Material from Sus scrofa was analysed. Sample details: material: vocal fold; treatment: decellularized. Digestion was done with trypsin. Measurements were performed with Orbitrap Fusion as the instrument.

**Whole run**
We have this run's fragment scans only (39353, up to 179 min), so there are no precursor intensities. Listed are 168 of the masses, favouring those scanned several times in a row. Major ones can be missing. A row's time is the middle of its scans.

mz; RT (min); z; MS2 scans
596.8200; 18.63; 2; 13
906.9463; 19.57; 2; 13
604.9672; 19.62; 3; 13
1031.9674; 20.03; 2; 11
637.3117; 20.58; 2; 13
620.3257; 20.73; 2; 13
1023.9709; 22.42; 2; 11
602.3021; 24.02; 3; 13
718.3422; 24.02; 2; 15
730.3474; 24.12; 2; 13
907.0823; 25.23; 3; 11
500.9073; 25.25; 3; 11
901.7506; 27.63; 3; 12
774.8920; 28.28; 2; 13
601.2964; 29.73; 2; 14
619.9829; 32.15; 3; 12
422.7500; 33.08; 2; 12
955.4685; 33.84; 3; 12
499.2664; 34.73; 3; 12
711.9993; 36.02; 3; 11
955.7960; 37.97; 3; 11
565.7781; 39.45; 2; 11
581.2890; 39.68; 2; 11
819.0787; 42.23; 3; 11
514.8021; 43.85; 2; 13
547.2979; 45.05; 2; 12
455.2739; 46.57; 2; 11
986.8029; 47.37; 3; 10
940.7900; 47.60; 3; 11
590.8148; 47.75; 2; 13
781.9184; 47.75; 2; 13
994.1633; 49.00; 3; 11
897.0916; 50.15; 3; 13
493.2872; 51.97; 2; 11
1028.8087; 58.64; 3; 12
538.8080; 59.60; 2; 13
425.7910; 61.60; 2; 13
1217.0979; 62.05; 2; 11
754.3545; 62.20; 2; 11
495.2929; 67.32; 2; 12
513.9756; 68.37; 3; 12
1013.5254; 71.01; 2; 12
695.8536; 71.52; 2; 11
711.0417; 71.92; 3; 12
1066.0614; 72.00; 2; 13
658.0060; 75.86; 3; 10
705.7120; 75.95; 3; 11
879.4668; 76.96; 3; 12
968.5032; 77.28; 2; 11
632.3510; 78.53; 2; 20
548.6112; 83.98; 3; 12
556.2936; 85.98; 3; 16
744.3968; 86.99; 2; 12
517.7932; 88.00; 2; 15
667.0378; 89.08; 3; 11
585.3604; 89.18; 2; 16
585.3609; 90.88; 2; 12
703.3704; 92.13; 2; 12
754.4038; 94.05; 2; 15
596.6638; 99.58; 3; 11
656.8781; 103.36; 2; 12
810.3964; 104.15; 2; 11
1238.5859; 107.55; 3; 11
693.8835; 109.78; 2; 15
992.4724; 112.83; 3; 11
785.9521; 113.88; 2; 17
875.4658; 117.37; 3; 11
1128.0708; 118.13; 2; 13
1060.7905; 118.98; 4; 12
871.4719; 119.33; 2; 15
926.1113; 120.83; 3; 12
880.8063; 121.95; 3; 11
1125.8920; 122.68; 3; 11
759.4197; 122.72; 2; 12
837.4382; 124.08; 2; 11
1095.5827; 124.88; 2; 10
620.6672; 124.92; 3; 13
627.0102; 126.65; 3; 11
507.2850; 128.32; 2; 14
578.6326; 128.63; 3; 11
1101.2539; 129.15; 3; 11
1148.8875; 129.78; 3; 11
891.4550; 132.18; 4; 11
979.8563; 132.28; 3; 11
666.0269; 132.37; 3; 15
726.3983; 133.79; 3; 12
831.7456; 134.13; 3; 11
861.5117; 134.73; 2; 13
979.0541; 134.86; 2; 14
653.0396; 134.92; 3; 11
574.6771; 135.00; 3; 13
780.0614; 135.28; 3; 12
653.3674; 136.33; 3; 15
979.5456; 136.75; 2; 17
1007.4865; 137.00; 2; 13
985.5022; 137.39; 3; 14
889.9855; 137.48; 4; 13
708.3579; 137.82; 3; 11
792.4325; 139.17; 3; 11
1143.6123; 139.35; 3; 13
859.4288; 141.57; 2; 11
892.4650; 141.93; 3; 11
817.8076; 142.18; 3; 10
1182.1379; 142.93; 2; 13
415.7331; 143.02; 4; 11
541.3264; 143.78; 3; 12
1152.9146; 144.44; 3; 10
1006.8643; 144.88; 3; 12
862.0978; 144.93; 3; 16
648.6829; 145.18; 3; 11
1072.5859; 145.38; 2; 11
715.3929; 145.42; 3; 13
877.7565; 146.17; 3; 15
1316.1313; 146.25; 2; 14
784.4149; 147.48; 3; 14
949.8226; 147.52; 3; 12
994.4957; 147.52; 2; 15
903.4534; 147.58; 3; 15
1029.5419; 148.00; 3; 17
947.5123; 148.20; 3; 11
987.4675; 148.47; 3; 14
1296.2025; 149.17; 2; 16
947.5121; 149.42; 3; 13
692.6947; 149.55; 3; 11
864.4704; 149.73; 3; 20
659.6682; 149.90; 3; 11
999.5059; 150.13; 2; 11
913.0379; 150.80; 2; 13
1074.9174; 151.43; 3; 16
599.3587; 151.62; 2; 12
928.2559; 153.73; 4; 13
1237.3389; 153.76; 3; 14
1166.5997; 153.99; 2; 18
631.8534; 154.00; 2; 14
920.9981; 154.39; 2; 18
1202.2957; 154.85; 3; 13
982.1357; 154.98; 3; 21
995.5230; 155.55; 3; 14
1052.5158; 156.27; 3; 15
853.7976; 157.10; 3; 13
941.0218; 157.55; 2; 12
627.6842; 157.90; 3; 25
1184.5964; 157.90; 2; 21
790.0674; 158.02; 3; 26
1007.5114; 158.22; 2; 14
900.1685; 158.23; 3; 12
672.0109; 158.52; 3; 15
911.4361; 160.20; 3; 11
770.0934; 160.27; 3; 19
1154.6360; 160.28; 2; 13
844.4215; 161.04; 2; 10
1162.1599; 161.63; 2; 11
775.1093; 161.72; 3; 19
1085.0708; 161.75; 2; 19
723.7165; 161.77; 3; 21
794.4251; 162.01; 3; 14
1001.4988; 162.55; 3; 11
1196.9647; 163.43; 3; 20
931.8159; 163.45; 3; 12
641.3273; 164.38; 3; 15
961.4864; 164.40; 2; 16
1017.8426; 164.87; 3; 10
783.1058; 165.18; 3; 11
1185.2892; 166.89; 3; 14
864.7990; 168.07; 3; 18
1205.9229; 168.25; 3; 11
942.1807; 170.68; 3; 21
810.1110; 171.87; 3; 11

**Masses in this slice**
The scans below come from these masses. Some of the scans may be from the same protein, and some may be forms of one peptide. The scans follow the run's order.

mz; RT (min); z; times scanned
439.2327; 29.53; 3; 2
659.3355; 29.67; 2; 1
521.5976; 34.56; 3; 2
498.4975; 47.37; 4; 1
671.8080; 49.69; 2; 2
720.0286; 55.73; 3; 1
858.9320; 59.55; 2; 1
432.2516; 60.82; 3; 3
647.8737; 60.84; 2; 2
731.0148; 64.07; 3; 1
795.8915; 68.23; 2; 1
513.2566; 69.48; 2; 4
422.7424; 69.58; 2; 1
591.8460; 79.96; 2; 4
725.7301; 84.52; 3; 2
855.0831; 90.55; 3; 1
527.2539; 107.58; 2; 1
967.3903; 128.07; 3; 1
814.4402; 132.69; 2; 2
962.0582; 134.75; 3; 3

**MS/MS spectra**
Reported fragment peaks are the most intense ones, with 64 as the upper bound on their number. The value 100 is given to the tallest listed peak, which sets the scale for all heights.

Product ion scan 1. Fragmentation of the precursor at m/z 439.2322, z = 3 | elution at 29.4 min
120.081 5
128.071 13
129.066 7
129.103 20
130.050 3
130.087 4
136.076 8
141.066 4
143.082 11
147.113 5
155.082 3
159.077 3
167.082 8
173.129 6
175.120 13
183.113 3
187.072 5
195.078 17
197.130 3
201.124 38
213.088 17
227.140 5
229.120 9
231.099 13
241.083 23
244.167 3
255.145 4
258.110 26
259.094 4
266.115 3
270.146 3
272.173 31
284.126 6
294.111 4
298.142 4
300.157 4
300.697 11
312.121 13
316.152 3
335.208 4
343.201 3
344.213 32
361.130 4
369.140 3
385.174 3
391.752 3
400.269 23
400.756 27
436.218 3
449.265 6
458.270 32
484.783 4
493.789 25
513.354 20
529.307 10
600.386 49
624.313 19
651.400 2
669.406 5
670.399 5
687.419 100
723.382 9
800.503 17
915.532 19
Ranked matches: {"EEAADLSSLKPR": 0.99}
From: Peroxiredoxin-like 2A (PRXL2A, A0A4X1SGY1)
Explained peaks: 687.419 y6; 600.386 y5; 201.124 int LS; 458.270 y8 2+; 344.213 y6 2+; 272.173 y2; 400.756 y7 2+; 258.110 int AAD; 493.789 y9 2+; 241.083 b2-H2O; 400.269 y3; 513.354 y4; 915.532 y8; 800.503 y7; 231.099 a2; 312.121 b3-H2O; 175.120 y1; 143.082 int AA; 300.697 y5 2+; 529.307 y10 2+; 229.120 int DL; 449.265 y8-H2O 2+; 173.129 int LS-CO; 669.406 y6-H2O; 670.399 y6-NH3; 187.072 int AD; 300.157 int ADL; 298.142 int DLS-H2O; 255.145 y2-NH3; 259.094 b2; 335.208 y6-H2O 2+; 484.783 y9-H2O 2+; 159.077 int AD-CO; 316.152 int DLS; 183.113 int LS-H2O; 391.752 y7-H2O 2+

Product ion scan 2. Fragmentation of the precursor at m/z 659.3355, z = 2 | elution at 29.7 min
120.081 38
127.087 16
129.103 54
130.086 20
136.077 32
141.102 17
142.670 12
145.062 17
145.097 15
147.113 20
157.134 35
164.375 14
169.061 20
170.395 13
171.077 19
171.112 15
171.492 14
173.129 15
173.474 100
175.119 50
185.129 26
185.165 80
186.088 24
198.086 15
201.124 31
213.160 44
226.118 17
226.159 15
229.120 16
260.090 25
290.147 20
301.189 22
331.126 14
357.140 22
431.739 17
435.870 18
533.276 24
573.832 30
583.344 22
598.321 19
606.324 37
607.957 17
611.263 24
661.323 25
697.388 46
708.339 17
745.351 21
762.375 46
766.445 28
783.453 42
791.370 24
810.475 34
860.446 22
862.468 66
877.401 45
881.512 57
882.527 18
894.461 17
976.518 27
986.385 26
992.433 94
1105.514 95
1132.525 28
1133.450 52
Ranked matches: {"VLLDDTQSEAAR": 0.99}
From: Golgin subfamily B member 1 isoform X6 (A0A480R0Y1)
Explained peaks: 1105.514 y10; 992.433 y9; 185.165 a2; 175.119 y1; 762.375 y7; 877.401 y8; 213.160 b2; 661.323 y6; 745.351 y7-NH3

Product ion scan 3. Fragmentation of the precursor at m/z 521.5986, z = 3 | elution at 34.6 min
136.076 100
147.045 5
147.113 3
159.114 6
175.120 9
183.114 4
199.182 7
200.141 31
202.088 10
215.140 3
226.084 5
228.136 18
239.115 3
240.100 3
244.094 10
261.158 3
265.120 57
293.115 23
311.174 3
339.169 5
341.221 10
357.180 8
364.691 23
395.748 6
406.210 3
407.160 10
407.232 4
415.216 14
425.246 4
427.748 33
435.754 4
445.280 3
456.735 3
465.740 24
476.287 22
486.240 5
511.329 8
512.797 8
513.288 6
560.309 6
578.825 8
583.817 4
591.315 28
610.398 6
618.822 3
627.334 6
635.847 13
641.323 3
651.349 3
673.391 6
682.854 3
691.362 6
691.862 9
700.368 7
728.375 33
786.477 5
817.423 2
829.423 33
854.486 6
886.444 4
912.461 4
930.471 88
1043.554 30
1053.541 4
Ranked matches: {"YENLITTHDSTIR": 0.99}
From: Fibrinogen gamma chain (FGG, A0A8D1JIK3)
Explained peaks: 136.076 Y immonium; 930.471 y8; 265.120 a2; 829.423 y7; 728.375 y6; 200.141 int NL-CO; 1043.554 y9; 591.315 y5; 465.740 y8 2+; 293.115 b2; 364.691 y6 2+; 476.287 y4; 228.136 int NL; 415.216 y7 2+; 635.847 y11 2+; 407.160 b3; 244.094 int EN; 341.221 int NLI; 175.120 y1; 691.862 y12-NH3 2+; 578.825 y10 2+; 357.180 int ENL; 700.368 y12 2+; 627.334 y11-NH3 2+; 691.362 y12-H2O 2+; 339.169 int ENL-H2O; 226.084 int EN-H2O; 912.461 y8-H2O; 239.115 int TH; 456.735 y8-H2O 2+; 215.140 int IT; 406.210 y7-H2O 2+; 817.423 b7-H2O
Looks chimeric with: QQIIDAINK [z=2] - 147.113 y1; 261.158 y2; 445.280 y4; 560.309 y5; 673.391 y6; 786.477 y7

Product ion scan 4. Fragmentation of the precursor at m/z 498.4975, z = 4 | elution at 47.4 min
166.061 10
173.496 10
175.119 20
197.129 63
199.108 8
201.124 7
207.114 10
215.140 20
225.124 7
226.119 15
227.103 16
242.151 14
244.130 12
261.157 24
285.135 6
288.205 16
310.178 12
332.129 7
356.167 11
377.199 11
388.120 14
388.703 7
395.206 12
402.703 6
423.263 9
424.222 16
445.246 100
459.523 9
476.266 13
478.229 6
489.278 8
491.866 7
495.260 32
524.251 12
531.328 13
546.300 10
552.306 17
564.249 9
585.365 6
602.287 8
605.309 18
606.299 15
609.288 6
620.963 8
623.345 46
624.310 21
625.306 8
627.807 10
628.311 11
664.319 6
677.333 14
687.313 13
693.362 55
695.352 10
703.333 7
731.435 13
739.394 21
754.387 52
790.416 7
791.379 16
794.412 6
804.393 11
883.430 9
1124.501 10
Ranked matches: {"LQFHNVKPEC[Carboxymethyl]LEAYNK": 0.99}
From: Nipsnap homolog 2 (NIPSNAP2, A0A8D0UQL2)
Explained peaks: 495.260 y4; 261.157 y2; 739.394 b6; 624.310 y5; 424.222 y3; 606.299 y5-H2O; 242.151 b2; 244.130 y2-NH3; 628.311 b10 2+ isotope; 627.807 b10 2+; 1124.501 y9; 225.124 b2-NH3; 478.229 y4-NH3

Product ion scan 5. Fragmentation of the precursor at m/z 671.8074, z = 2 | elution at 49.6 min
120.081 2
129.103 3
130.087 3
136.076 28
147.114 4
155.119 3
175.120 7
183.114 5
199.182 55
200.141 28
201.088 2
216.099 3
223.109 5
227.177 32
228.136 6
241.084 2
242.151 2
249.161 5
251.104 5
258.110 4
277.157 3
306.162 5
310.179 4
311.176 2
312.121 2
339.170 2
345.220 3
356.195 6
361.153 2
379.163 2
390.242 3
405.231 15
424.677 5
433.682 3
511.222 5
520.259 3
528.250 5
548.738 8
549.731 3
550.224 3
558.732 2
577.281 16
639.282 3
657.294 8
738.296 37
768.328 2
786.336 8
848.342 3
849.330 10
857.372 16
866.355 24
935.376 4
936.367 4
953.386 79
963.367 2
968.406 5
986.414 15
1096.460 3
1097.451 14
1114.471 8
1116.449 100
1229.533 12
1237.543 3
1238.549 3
Ranked matches: {"ILYSQC[Carboxymethyl]GDVMR": 0.99}
From: Myosin light polypeptide 6 (MYL6, P60662)
Explained peaks: 1116.449 y9; 953.386 y8; 199.182 a2; 738.296 y6; 227.177 b2; 136.076 Y immonium; 866.355 y7; 577.281 y5; 405.231 y3; 1229.533 y10; 849.330 y7-NH3; 175.120 y1; 249.161 int LY-CO; 223.109 int YS-CO; 424.677 y7-H2O 2+; 251.104 int YS; 306.162 y2; 936.367 y8-NH3; 935.376 y8-H2O; 277.157 int LY; 433.682 y7 2+; 848.342 y7-H2O; 390.242 b3; 216.099 int SQ; 520.259 y4; 361.153 int YSQ-H2O; 558.732 y9 2+; 379.163 int YSQ

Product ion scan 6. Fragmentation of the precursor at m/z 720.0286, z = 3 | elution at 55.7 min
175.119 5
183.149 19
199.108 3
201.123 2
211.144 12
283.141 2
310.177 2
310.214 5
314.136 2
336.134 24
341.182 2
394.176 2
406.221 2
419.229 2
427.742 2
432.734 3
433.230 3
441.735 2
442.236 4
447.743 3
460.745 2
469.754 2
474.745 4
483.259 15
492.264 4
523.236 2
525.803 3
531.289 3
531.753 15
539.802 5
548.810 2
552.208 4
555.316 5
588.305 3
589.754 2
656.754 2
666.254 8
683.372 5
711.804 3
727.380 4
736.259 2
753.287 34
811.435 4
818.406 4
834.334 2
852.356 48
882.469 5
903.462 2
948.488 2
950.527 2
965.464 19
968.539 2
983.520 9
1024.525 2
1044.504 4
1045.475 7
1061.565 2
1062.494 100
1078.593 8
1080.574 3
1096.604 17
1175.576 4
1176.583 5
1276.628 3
Ranked matches: {"TPDKLQQATLPIVSNTDC[Carboxymethyl]R": 0.99}
From: Chymotrypsinogen B (P00767, Bos taurus), a common contaminant
Explained peaks: 1062.494 y9; 852.356 y7; 753.287 y6; 336.134 y2; 183.149 int LP-CO; 1096.604 b10; 531.753 y9 2+; 483.259 b9-H2O 2+; 211.144 int LP; 983.520 b9; 1078.593 b10-H2O; 666.254 y5; 1045.475 y9-NH3; 539.802 b10-H2O 2+; 882.469 b8; 310.214 int PIV; 555.316 b5; 1176.583 y10 isotope; 175.119 y1; 683.372 b6; 811.435 b7; 492.264 b9 2+; 1175.576 y10; 552.208 y4; 442.236 b4; 1276.628 y11; 433.230 b8-NH3 2+; 432.734 b8-H2O 2+; 199.108 b2; 341.182 int PDK; 314.136 b3; 548.810 b10 2+; 441.735 b8 2+; 523.236 y9-NH3 2+; 736.259 y6-NH3; 406.221 b7 2+

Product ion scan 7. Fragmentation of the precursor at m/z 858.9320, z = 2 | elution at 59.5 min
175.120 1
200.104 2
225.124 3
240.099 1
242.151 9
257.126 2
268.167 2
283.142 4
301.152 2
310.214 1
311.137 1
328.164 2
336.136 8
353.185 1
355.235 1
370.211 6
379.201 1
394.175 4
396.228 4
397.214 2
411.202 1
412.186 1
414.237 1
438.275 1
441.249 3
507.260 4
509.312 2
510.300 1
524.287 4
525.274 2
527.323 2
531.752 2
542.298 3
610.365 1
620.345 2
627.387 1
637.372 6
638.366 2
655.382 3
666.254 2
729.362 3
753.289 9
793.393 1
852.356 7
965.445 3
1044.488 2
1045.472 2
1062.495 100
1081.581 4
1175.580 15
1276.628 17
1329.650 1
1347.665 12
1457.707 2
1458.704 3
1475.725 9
Relative to scan 6, this peptide measures about 441.21 Da lighter. The peaks in common include that scan's y2, y5, y6, y7, y9, y9 2+, y10 and y11. Shifted by that mass: that scan's b6 to 242.151 (b2 here), b7 to 370.211 (b3 here), b8 to 441.249 (b4 here), b9 to 542.298 (b5 here), b10 to 655.382 (b6 here).
Ranked matches: {"LQQATLPIVSNTDC[Carboxymethyl]R": 0.99}
From: Chymotrypsinogen B (P00767, Bos taurus), a common contaminant
Explained peaks: 1062.495 y9; 1276.628 y11; 1175.580 y10; 1347.665 y12; 242.151 b2; 753.289 y6; 1475.725 y13; 336.136 y2; 852.356 y7; 637.372 b6-H2O; 370.211 b3; 524.287 b5-H2O; 283.142 int QAT-H2O; 542.298 b5; 1458.704 y13-NH3; 655.382 b6; 225.124 b2-NH3; 729.362 y13-H2O 2+; 965.445 y8; 441.249 b4; 257.126 int QQ; 1045.472 y9-NH3; 200.104 int QA; 531.752 y9 2+; 525.274 b5-NH3; 1457.707 y13-H2O; 301.152 int QAT; 328.164 int QQA; 666.254 y5; 1044.488 y9-H2O; 414.237 int QATL; 310.214 int PIV; 627.387 a6; 793.393 y14-H2O 2+; 1329.650 y12-H2O; 175.120 y1; 353.185 b3-NH3

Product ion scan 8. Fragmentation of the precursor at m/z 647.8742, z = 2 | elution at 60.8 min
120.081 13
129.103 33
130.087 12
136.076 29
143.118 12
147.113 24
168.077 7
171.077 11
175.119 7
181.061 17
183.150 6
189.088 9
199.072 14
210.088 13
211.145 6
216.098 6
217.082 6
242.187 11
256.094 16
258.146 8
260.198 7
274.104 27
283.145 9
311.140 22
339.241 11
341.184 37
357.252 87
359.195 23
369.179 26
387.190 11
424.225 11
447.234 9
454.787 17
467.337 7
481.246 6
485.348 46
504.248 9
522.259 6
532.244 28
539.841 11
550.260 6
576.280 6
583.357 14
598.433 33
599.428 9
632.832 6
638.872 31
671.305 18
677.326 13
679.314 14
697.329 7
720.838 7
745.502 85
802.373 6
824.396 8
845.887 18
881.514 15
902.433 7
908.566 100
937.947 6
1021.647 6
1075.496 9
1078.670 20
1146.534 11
Ranked matches: {"ESGLYFIKPLK": 0.99}
From: Fibrinogen gamma chain (FGG, A0A8D1JIK3)
Explained peaks: 908.566 y7; 357.252 y3; 745.502 y6; 485.348 y4; 598.433 y5; 129.103 y1-H2O; 638.872 precursor-H2O 2+; 136.076 Y immonium; 532.244 b5-H2O; 274.104 b3; 369.179 b4-H2O; 147.113 y1; 359.195 a4; 311.140 int YF; 1078.670 y9; 454.787 y7 2+; 256.094 b3-H2O; 199.072 b2-H2O; 583.357 y10 2+; 679.314 b6-H2O; 120.081 F immonium; 130.087 y1-NH3; 387.190 b4; 539.841 y9 2+; 424.225 int LYF; 339.241 y3-H2O; 242.187 y2-H2O; 189.088 a2; 283.145 int YF-CO; 258.146 int SGL; 467.337 y4-H2O; 260.198 y2; 697.329 b6; 1021.647 y8; 217.082 b2; 183.150 int PL-CO; 522.259 a5; 550.260 b5; 211.145 int PL; 481.246 int GLYF

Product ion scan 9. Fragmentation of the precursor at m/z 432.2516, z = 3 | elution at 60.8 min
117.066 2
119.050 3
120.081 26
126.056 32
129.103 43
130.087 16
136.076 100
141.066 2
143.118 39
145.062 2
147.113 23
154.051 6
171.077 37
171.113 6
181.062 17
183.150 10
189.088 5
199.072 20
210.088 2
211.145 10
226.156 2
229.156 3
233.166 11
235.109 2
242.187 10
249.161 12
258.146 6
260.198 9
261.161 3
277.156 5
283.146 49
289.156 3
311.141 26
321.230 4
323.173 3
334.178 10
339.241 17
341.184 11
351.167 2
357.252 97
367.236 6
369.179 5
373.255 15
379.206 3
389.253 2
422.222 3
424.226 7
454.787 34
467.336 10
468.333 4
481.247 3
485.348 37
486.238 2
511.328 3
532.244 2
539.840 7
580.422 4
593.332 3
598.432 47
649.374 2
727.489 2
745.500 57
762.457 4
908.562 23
The same neutral mass as scan 8, in a different charge state and at about the same time. Shared peaks include that scan's y2, y3, y4, y5, y6, y7, y7 2+ and y9 2+.
Ranked matches: {"ESGLYFIKPLK": 0.99}
From: Fibrinogen gamma chain (FGG, A0A8D1JIK3)
Explained peaks: 136.076 Y immonium; 357.252 y3; 745.500 y6; 283.146 int YF-CO; 598.432 y5; 129.103 y1-H2O; 143.118 int GL-CO; 485.348 y4; 454.787 y7 2+; 120.081 F immonium; 311.141 int YF; 908.562 y7; 147.113 y1; 199.072 b2-H2O; 339.241 y3-H2O; 130.087 y1-NH3; 373.255 y6 2+; 249.161 int LY-CO; 233.166 int FI-CO; 183.150 int PL-CO; 242.187 y2-H2O; 467.336 y4-H2O; 211.145 int PL; 334.178 int GLY; 260.198 y2; 424.226 int LYF; 539.840 y9 2+; 171.113 int GL; 258.146 int SGL; 369.179 b4-H2O; 189.088 a2; 277.156 int LY; 481.247 int GLYF; 511.328 y8 2+; 261.161 int FI; 117.066 int SG-CO; 226.156 int KP; 145.062 int SG; 532.244 b5-H2O

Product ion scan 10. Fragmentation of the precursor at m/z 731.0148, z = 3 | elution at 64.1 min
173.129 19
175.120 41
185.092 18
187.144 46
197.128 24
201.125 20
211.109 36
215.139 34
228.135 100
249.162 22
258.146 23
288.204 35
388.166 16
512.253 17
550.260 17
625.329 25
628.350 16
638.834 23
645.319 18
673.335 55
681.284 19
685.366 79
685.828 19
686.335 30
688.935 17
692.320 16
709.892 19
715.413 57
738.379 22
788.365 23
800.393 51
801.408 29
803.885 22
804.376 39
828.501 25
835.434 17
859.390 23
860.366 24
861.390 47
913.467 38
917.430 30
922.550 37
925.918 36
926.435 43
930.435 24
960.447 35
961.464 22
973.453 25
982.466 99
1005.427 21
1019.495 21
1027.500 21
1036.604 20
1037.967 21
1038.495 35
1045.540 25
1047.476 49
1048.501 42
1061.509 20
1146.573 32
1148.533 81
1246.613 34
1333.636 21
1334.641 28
Ranked matches: {"VQLEDWSGKTSTADYSTFR": 0.99}
From: Fibrinogen gamma chain (FGG, A0A8D1JIK3)
Explained peaks: 228.135 b2; 982.466 y17 2+; 1148.533 y10; 673.335 y5; 1047.476 y9; 861.390 y15 2+; 926.435 b17-H2O 2+; 175.120 y1; 925.918 y16 2+; 211.109 b2-NH3; 960.447 y8; 1334.641 y12 isotope; 973.453 y17-H2O 2+; 788.365 y6; 859.390 y7; 803.885 y14 2+; 1037.967 y18-NH3 2+; 1333.636 y12

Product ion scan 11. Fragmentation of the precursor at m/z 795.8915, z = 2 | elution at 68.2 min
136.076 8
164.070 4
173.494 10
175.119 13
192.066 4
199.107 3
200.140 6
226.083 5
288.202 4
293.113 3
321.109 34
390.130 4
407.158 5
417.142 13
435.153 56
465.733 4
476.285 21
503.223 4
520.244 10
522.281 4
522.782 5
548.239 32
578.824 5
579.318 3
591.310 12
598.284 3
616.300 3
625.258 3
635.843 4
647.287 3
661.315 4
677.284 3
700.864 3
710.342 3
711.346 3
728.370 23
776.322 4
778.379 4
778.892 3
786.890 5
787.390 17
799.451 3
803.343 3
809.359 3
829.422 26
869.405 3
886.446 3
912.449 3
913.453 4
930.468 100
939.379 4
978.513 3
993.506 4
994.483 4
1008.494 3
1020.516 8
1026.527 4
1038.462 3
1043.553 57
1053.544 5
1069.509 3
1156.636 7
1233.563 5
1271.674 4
Against scan 3, the neutral mass is about 27.99 Da heavier. The peaks in common include that scan's y5, y6, y7, y8, y8 2+, y9, y10 2+ and y11 2+. Shifted by that mass: scan 3's b2 to 321.109, b3 to 435.153.
Ranked matches: {"[Formyl]-YENLITTHDSTIR": 0.90}
From: Fibrinogen gamma chain (FGG, A0A8D1JIK3)
Explained peaks: 930.468 y8; 1043.553 y9; 435.153 b3; 321.109 b2; 548.239 b4; 829.422 y7; 728.370 y6; 476.285 y4; 787.390 precursor-NH3 2+; 175.119 y1; 417.142 b3-H2O; 591.310 y5; 520.244 a4; 136.076 Y immonium; 1156.636 y10; 578.824 y10 2+; 786.890 precursor-H2O 2+; 522.782 y9 2+ isotope; 407.158 a3; 465.733 y8 2+; 635.843 y11 2+; 661.315 b5; 164.070 a1; 522.281 y9 2+; 913.453 y8-NH3; 1026.527 y9-NH3; 192.066 b1; 288.202 y2; 912.449 y8-H2O; 711.346 y6-NH3; 293.113 a2

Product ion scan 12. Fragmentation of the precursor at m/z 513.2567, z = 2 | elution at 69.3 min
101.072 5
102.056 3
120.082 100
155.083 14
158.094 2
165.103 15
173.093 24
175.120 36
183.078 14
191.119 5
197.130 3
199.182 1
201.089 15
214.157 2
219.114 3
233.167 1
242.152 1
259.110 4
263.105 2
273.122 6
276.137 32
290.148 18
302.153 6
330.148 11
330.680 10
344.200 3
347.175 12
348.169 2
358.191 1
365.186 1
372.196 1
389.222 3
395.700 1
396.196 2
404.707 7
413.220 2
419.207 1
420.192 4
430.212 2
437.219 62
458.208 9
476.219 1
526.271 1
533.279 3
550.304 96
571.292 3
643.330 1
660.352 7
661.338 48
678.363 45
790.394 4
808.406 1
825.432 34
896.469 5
Ranked matches: {"EAFQLFDR": 0.99}
From: Myosin light polypeptide 6 (MYL6, P60662)
Explained peaks: 120.082 F immonium; 550.304 y4; 437.219 y3; 661.338 y5-NH3; 678.363 y5; 175.120 y1; 825.432 y6; 276.137 int FQ; 173.093 a2; 290.148 y2; 201.089 b2; 183.078 b2-H2O; 347.175 int AFQ; 330.148 b3-H2O; 330.680 y5-H2O 2+; 458.208 b4-H2O; 660.352 y5-H2O; 404.707 y6-NH3 2+; 273.122 y2-NH3; 101.072 Q immonium; 896.469 y7; 191.119 int AF-CO; 420.192 y3-NH3; 102.056 a1; 533.279 y4-NH3; 219.114 int AF; 389.222 int FQL; 571.292 b5-H2O; 158.094 y1-NH3; 263.105 int FD; 214.157 int QL-CO; 413.220 y6 2+; 476.219 b4; 242.152 int QL; 808.406 y6-NH3; 419.207 y3-H2O

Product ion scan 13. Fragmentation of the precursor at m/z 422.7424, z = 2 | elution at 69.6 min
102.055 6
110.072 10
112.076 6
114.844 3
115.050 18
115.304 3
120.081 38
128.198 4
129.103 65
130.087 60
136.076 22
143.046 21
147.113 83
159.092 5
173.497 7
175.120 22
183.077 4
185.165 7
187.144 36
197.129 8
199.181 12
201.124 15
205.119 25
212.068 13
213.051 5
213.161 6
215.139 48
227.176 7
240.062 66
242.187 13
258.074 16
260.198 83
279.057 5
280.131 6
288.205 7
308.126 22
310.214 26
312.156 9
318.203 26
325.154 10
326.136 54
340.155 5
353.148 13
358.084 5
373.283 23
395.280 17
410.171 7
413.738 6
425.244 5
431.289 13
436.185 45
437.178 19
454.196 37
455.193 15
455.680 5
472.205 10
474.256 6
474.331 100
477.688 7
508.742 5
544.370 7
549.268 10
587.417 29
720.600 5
Ranked matches: {"[Formyl]-NDITLLK": 0.45, "[Formyl]-NDLTLLK": 0.45}
The I/L forms fit the peaks equally well.
From: Chymotrypsinogen B (P00767, Bos taurus), a common contaminant
Explained peaks (best match): 474.331 y4; 147.113 y1; 260.198 y2; 240.062 b2-H2O; 129.103 y1-H2O; 130.087 y1-NH3; 215.139 int IT; 454.196 b4-H2O; 187.144 int IT-CO; 587.417 y5; 373.283 y3; 143.046 b1; 115.050 a1; 258.074 b2; 242.187 y2-H2O; 353.148 b3-H2O; 199.181 int LL-CO; 472.205 b4; 197.129 int IT-H2O; 227.176 int LL; 413.738 precursor-H2O 2+

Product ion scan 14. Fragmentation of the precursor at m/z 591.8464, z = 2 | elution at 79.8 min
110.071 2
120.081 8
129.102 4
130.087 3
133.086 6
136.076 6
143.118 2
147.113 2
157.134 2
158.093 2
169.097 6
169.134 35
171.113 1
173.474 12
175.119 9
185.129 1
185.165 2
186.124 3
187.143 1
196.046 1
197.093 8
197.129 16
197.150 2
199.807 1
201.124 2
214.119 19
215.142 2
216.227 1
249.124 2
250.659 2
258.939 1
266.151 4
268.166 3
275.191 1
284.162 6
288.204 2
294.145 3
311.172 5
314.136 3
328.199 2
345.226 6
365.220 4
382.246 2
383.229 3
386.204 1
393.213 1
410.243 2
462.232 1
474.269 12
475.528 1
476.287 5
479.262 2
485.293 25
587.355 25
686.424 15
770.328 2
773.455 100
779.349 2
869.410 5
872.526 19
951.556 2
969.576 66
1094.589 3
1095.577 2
Ranked matches: {"VNPVSVLEAVR": 0.99}
From: Peroxiredoxin-like 2A (PRXL2A, A0A4X1SGY1)
Explained peaks: 773.455 y7; 969.576 y9; 169.134 int PV-CO; 587.355 y5; 485.293 y9 2+; 872.526 y8; 214.119 b2; 197.129 int PV; 686.424 y6; 474.269 y4; 175.119 y1; 197.093 b2-NH3; 345.226 y3; 284.162 int PVS; 311.172 b3; 476.287 y9-H2O 2+; 266.151 int PVS-H2O; 186.124 a2; 294.145 b3-NH3; 383.229 int PVSV; 410.243 b4; 951.556 y9-H2O; 382.246 a4; 328.199 y3-NH3; 479.262 b5-H2O; 158.093 y1-NH3; 143.118 int AV-CO; 393.213 b4-NH3; 171.113 int AV

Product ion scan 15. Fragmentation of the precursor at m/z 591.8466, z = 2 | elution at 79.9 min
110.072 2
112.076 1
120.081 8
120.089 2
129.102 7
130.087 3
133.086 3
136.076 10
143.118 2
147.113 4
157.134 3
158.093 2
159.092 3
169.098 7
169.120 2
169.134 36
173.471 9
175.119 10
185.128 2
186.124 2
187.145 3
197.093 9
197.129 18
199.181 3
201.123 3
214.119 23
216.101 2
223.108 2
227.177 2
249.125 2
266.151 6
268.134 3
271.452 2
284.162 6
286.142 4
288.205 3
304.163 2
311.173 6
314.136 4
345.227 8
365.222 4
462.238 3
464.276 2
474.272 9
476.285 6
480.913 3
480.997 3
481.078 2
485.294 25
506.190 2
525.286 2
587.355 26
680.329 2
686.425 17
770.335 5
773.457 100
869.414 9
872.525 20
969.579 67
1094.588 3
The same precursor as scan 14 and at about the same time. Shared peaks include that scan's y3, y4, y5, y6, y7, y8, y9 and y9 2+.
Ranked matches: {"VNPVSVLEAVR": 0.99}
From: Peroxiredoxin-like 2A (PRXL2A, A0A4X1SGY1)
Explained peaks: 773.457 y7; 969.579 y9; 169.134 int PV-CO; 587.355 y5; 485.294 y9 2+; 214.119 b2; 872.525 y8; 197.129 int PV; 686.425 y6; 175.119 y1; 197.093 b2-NH3; 474.272 y4; 345.227 y3; 311.173 b3; 284.162 int PVS; 266.151 int PVS-H2O; 476.285 y9-H2O 2+; 186.124 a2; 158.093 y1-NH3

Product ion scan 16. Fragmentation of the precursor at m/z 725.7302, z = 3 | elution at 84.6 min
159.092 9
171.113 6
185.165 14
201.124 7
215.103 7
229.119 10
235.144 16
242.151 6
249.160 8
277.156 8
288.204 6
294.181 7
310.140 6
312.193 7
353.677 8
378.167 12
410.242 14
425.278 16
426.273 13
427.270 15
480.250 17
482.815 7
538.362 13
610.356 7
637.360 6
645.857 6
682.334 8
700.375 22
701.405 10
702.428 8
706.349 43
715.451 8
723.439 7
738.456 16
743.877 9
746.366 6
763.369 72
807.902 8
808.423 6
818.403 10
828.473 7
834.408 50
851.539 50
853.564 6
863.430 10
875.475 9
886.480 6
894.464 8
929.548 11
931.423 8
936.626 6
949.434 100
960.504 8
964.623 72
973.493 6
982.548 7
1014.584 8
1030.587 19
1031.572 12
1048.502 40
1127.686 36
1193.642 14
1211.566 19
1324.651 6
Ranked matches: {"KIGQPTLLLYVDAGPETMTK": 0.99}
From: Adenylate kinase isoenzyme 1 (AK1, P00571)
Explained peaks: 949.434 y9; 964.623 b9; 763.369 y7; 834.408 y8; 851.539 b8; 706.349 y6; 1048.502 y10; 1127.686 b10; 1211.566 y11; 480.250 y4; 425.278 int PTLL; 738.456 b7; 427.270 b4; 410.242 b4-NH3; 426.273 b8 2+; 538.362 int PTLLL; 378.167 int YVD; 353.677 y6 2+; 277.156 int LY; 931.423 y9-H2O; 249.160 int LY-CO; 482.815 b9 2+; 215.103 int VD; 312.193 int PTL; 294.181 int PTL-H2O; 171.113 int IG; 936.626 a9; 1324.651 y12

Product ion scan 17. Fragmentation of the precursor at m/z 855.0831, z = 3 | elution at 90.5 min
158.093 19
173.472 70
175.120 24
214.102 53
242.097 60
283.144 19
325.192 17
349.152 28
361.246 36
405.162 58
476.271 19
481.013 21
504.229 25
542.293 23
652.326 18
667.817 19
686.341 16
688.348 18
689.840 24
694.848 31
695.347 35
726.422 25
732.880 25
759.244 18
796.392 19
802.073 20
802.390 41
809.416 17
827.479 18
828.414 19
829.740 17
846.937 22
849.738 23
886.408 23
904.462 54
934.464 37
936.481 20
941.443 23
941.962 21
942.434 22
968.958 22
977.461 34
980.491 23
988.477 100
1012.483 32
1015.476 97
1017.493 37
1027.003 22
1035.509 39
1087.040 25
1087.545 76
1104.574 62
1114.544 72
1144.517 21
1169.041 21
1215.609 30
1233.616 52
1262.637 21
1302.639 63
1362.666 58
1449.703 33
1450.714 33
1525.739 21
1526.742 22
Ranked matches: {"KVNAEGSVDDVFSQVC[Carboxymethyl]THLDTLK": 0.99}
From: Adenylate kinase isoenzyme 1 (AK1, P00571)
Explained peaks: 988.477 y8; 1015.476 b10; 1087.545 y9; 1114.544 b11; 1302.639 y11; 361.246 y3; 1449.703 y12; 1450.714 y12 isotope; 1215.609 y10; 726.422 y6; 542.293 b5; 476.271 y4; 325.192 b3-NH3; 686.341 b7

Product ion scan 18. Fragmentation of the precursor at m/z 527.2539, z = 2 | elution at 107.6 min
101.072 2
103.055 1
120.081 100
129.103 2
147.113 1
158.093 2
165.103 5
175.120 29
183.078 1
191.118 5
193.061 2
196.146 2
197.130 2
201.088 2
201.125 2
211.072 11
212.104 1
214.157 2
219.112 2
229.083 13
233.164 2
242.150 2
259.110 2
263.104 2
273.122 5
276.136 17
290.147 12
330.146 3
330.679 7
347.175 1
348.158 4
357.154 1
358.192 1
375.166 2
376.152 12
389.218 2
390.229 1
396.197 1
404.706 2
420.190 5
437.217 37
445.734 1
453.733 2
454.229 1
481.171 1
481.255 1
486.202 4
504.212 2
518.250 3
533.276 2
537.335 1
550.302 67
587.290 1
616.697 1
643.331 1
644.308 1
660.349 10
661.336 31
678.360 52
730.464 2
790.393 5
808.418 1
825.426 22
Compared with scan 12, the neutral mass is about 27.99 Da heavier. Shared peaks include that scan's y1, y2, y3, y4, y5 and y6. Moved by the same mass: that scan's b2 to 229.083, b4 to 504.212.
Ranked matches: {"[Formyl]-EAFQLFDR": 0.85}
From: Myosin light polypeptide 6 (MYL6, P60662)
Explained peaks: 120.081 F immonium; 550.302 y4; 678.360 y5; 437.217 y3; 661.336 y5-NH3; 175.120 y1; 825.426 y6; 276.136 int FQ; 229.083 b2; 376.152 b3; 290.147 y2; 211.072 b2-H2O; 660.349 y5-H2O; 330.679 y5-H2O 2+; 191.118 int AF-CO; 420.190 y3-NH3; 273.122 y2-NH3; 486.202 b4-H2O; 348.158 a3; 518.250 precursor-H2O 2+; 263.104 int FD; 101.072 Q immonium; 158.093 y1-NH3; 219.112 int AF; 404.706 y6-NH3 2+; 533.276 y4-NH3; 201.088 a2; 504.212 b4; 242.150 int QL; 389.218 int FQL; 214.157 int QL-CO; 347.175 int AFQ

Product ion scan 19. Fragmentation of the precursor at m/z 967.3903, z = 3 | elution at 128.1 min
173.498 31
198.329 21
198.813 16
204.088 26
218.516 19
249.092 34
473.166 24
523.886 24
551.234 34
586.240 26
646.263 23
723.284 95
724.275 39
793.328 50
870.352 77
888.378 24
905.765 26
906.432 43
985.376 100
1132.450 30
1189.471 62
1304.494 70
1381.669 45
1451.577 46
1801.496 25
Ranked matches: {"M[Oxidation]TYAYFLGGDAGDAFDGFDFGDDSSDK": 0.90}
From: Fibrinogen gamma chain (FGG, A0A8D1JIK3)
Explained peaks: 985.376 y9; 723.284 y7; 870.352 y8; 1304.494 y12; 1189.471 y11; 793.328 b6; 1451.577 y13; 249.092 b2; 551.234 y5; 1132.450 y10; 586.240 y11-H2O 2+; 646.263 b5

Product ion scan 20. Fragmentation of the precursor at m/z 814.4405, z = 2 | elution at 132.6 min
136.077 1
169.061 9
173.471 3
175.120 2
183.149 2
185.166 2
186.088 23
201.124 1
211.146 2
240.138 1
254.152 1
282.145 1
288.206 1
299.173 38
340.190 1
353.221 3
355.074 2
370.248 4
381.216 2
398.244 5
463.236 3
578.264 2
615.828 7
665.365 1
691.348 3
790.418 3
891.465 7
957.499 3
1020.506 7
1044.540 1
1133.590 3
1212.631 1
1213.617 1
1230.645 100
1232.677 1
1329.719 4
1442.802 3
Ranked matches: unidentified

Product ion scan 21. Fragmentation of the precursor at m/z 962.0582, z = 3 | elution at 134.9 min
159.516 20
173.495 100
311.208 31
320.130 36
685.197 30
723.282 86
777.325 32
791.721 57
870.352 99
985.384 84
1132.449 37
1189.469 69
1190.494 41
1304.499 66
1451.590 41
Against scan 19, the neutral mass is about 16.00 Da lighter. Shared peaks include that scan's y7, y8, y9, y10, y11 and y12. Moved by the same mass: scan 19's b6 to 777.325.
Ranked matches: {"MTYAYFLGGDAGDAFDGFDFGDDSSDK": 0.90}
From: Fibrinogen gamma chain (FGG, A0A8D1JIK3)
Explained peaks: 870.352 y8; 723.282 y7; 985.384 y9; 1189.469 y11; 1304.499 y12; 1132.449 y10; 777.325 b6

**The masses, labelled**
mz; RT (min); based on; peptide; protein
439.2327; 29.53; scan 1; EEAADLSSLKPR; PRXL2A
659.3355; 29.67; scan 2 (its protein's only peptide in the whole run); VLLDDTQSEAAR; Golgin subfamily B member 1 isoform X6 (A0A480R0Y1) (rests on one peptide)
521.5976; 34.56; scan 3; YENLITTHDSTIR; FGG
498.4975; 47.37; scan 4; LQFHNVKPEC[Carboxymethyl]LEAYNK; NIPSNAP2
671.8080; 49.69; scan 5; ILYSQC[Carboxymethyl]GDVMR; MYL6
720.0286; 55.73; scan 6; TPDKLQQATLPIVSNTDC[Carboxymethyl]R; Chymotrypsinogen B (P00767) of Bos taurus, a contaminant
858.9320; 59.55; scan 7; LQQATLPIVSNTDC[Carboxymethyl]R; Chymotrypsinogen B (P00767) of Bos taurus, a contaminant
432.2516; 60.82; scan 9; ESGLYFIKPLK; FGG
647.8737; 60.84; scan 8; ESGLYFIKPLK; FGG
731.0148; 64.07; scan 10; VQLEDWSGKTSTADYSTFR; FGG
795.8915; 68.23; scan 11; [Formyl]-YENLITTHDSTIR; FGG
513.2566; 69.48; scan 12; EAFQLFDR; MYL6
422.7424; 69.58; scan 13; [Formyl]-NDITLLK (I or L uncertain); Chymotrypsinogen B (P00767) of Bos taurus, a contaminant
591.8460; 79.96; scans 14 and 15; VNPVSVLEAVR; PRXL2A
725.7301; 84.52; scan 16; KIGQPTLLLYVDAGPETMTK; AK1
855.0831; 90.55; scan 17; KVNAEGSVDDVFSQVC[Carboxymethyl]THLDTLK; AK1
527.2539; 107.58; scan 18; [Formyl]-EAFQLFDR; MYL6
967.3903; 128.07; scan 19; M[Oxidation]TYAYFLGGDAGDAFDGFDFGDDSSDK; FGG
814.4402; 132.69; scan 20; unknown; -
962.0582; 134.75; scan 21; MTYAYFLGGDAGDAFDGFDFGDDSSDK; FGG

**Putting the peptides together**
- Scans 1, 14 and 15: 2 peptides of Peroxiredoxin-like 2A (PRXL2A, A0A4X1SGY1). These scans cover residues 92-103 and 209-219 of its 231 residues.
- Scans 3, 8, 9, 10, 11, 19 and 21: 4 peptides of Fibrinogen gamma chain (FGG, A0A8D1JIK3). These scans cover residues 123-135, 190-200, 275-293 and 303-329 of its 454 residues.
- Scans 5, 12 and 18: 2 peptides of Myosin light polypeptide 6 (MYL6, P60662). These scans cover residues 14-21 and 27-37 of its 151 residues.
- Scans 6, 7 and 13: 3 peptides of Chymotrypsinogen B (P00767, Bos taurus), a common contaminant. These scans cover residues 101-107 and 151-169 of its 245 residues.
- Scans 16 and 17: 2 peptides of Adenylate kinase isoenzyme 1 (AK1, P00571). These scans cover residues 108-127 and 172-194 of its 194 residues.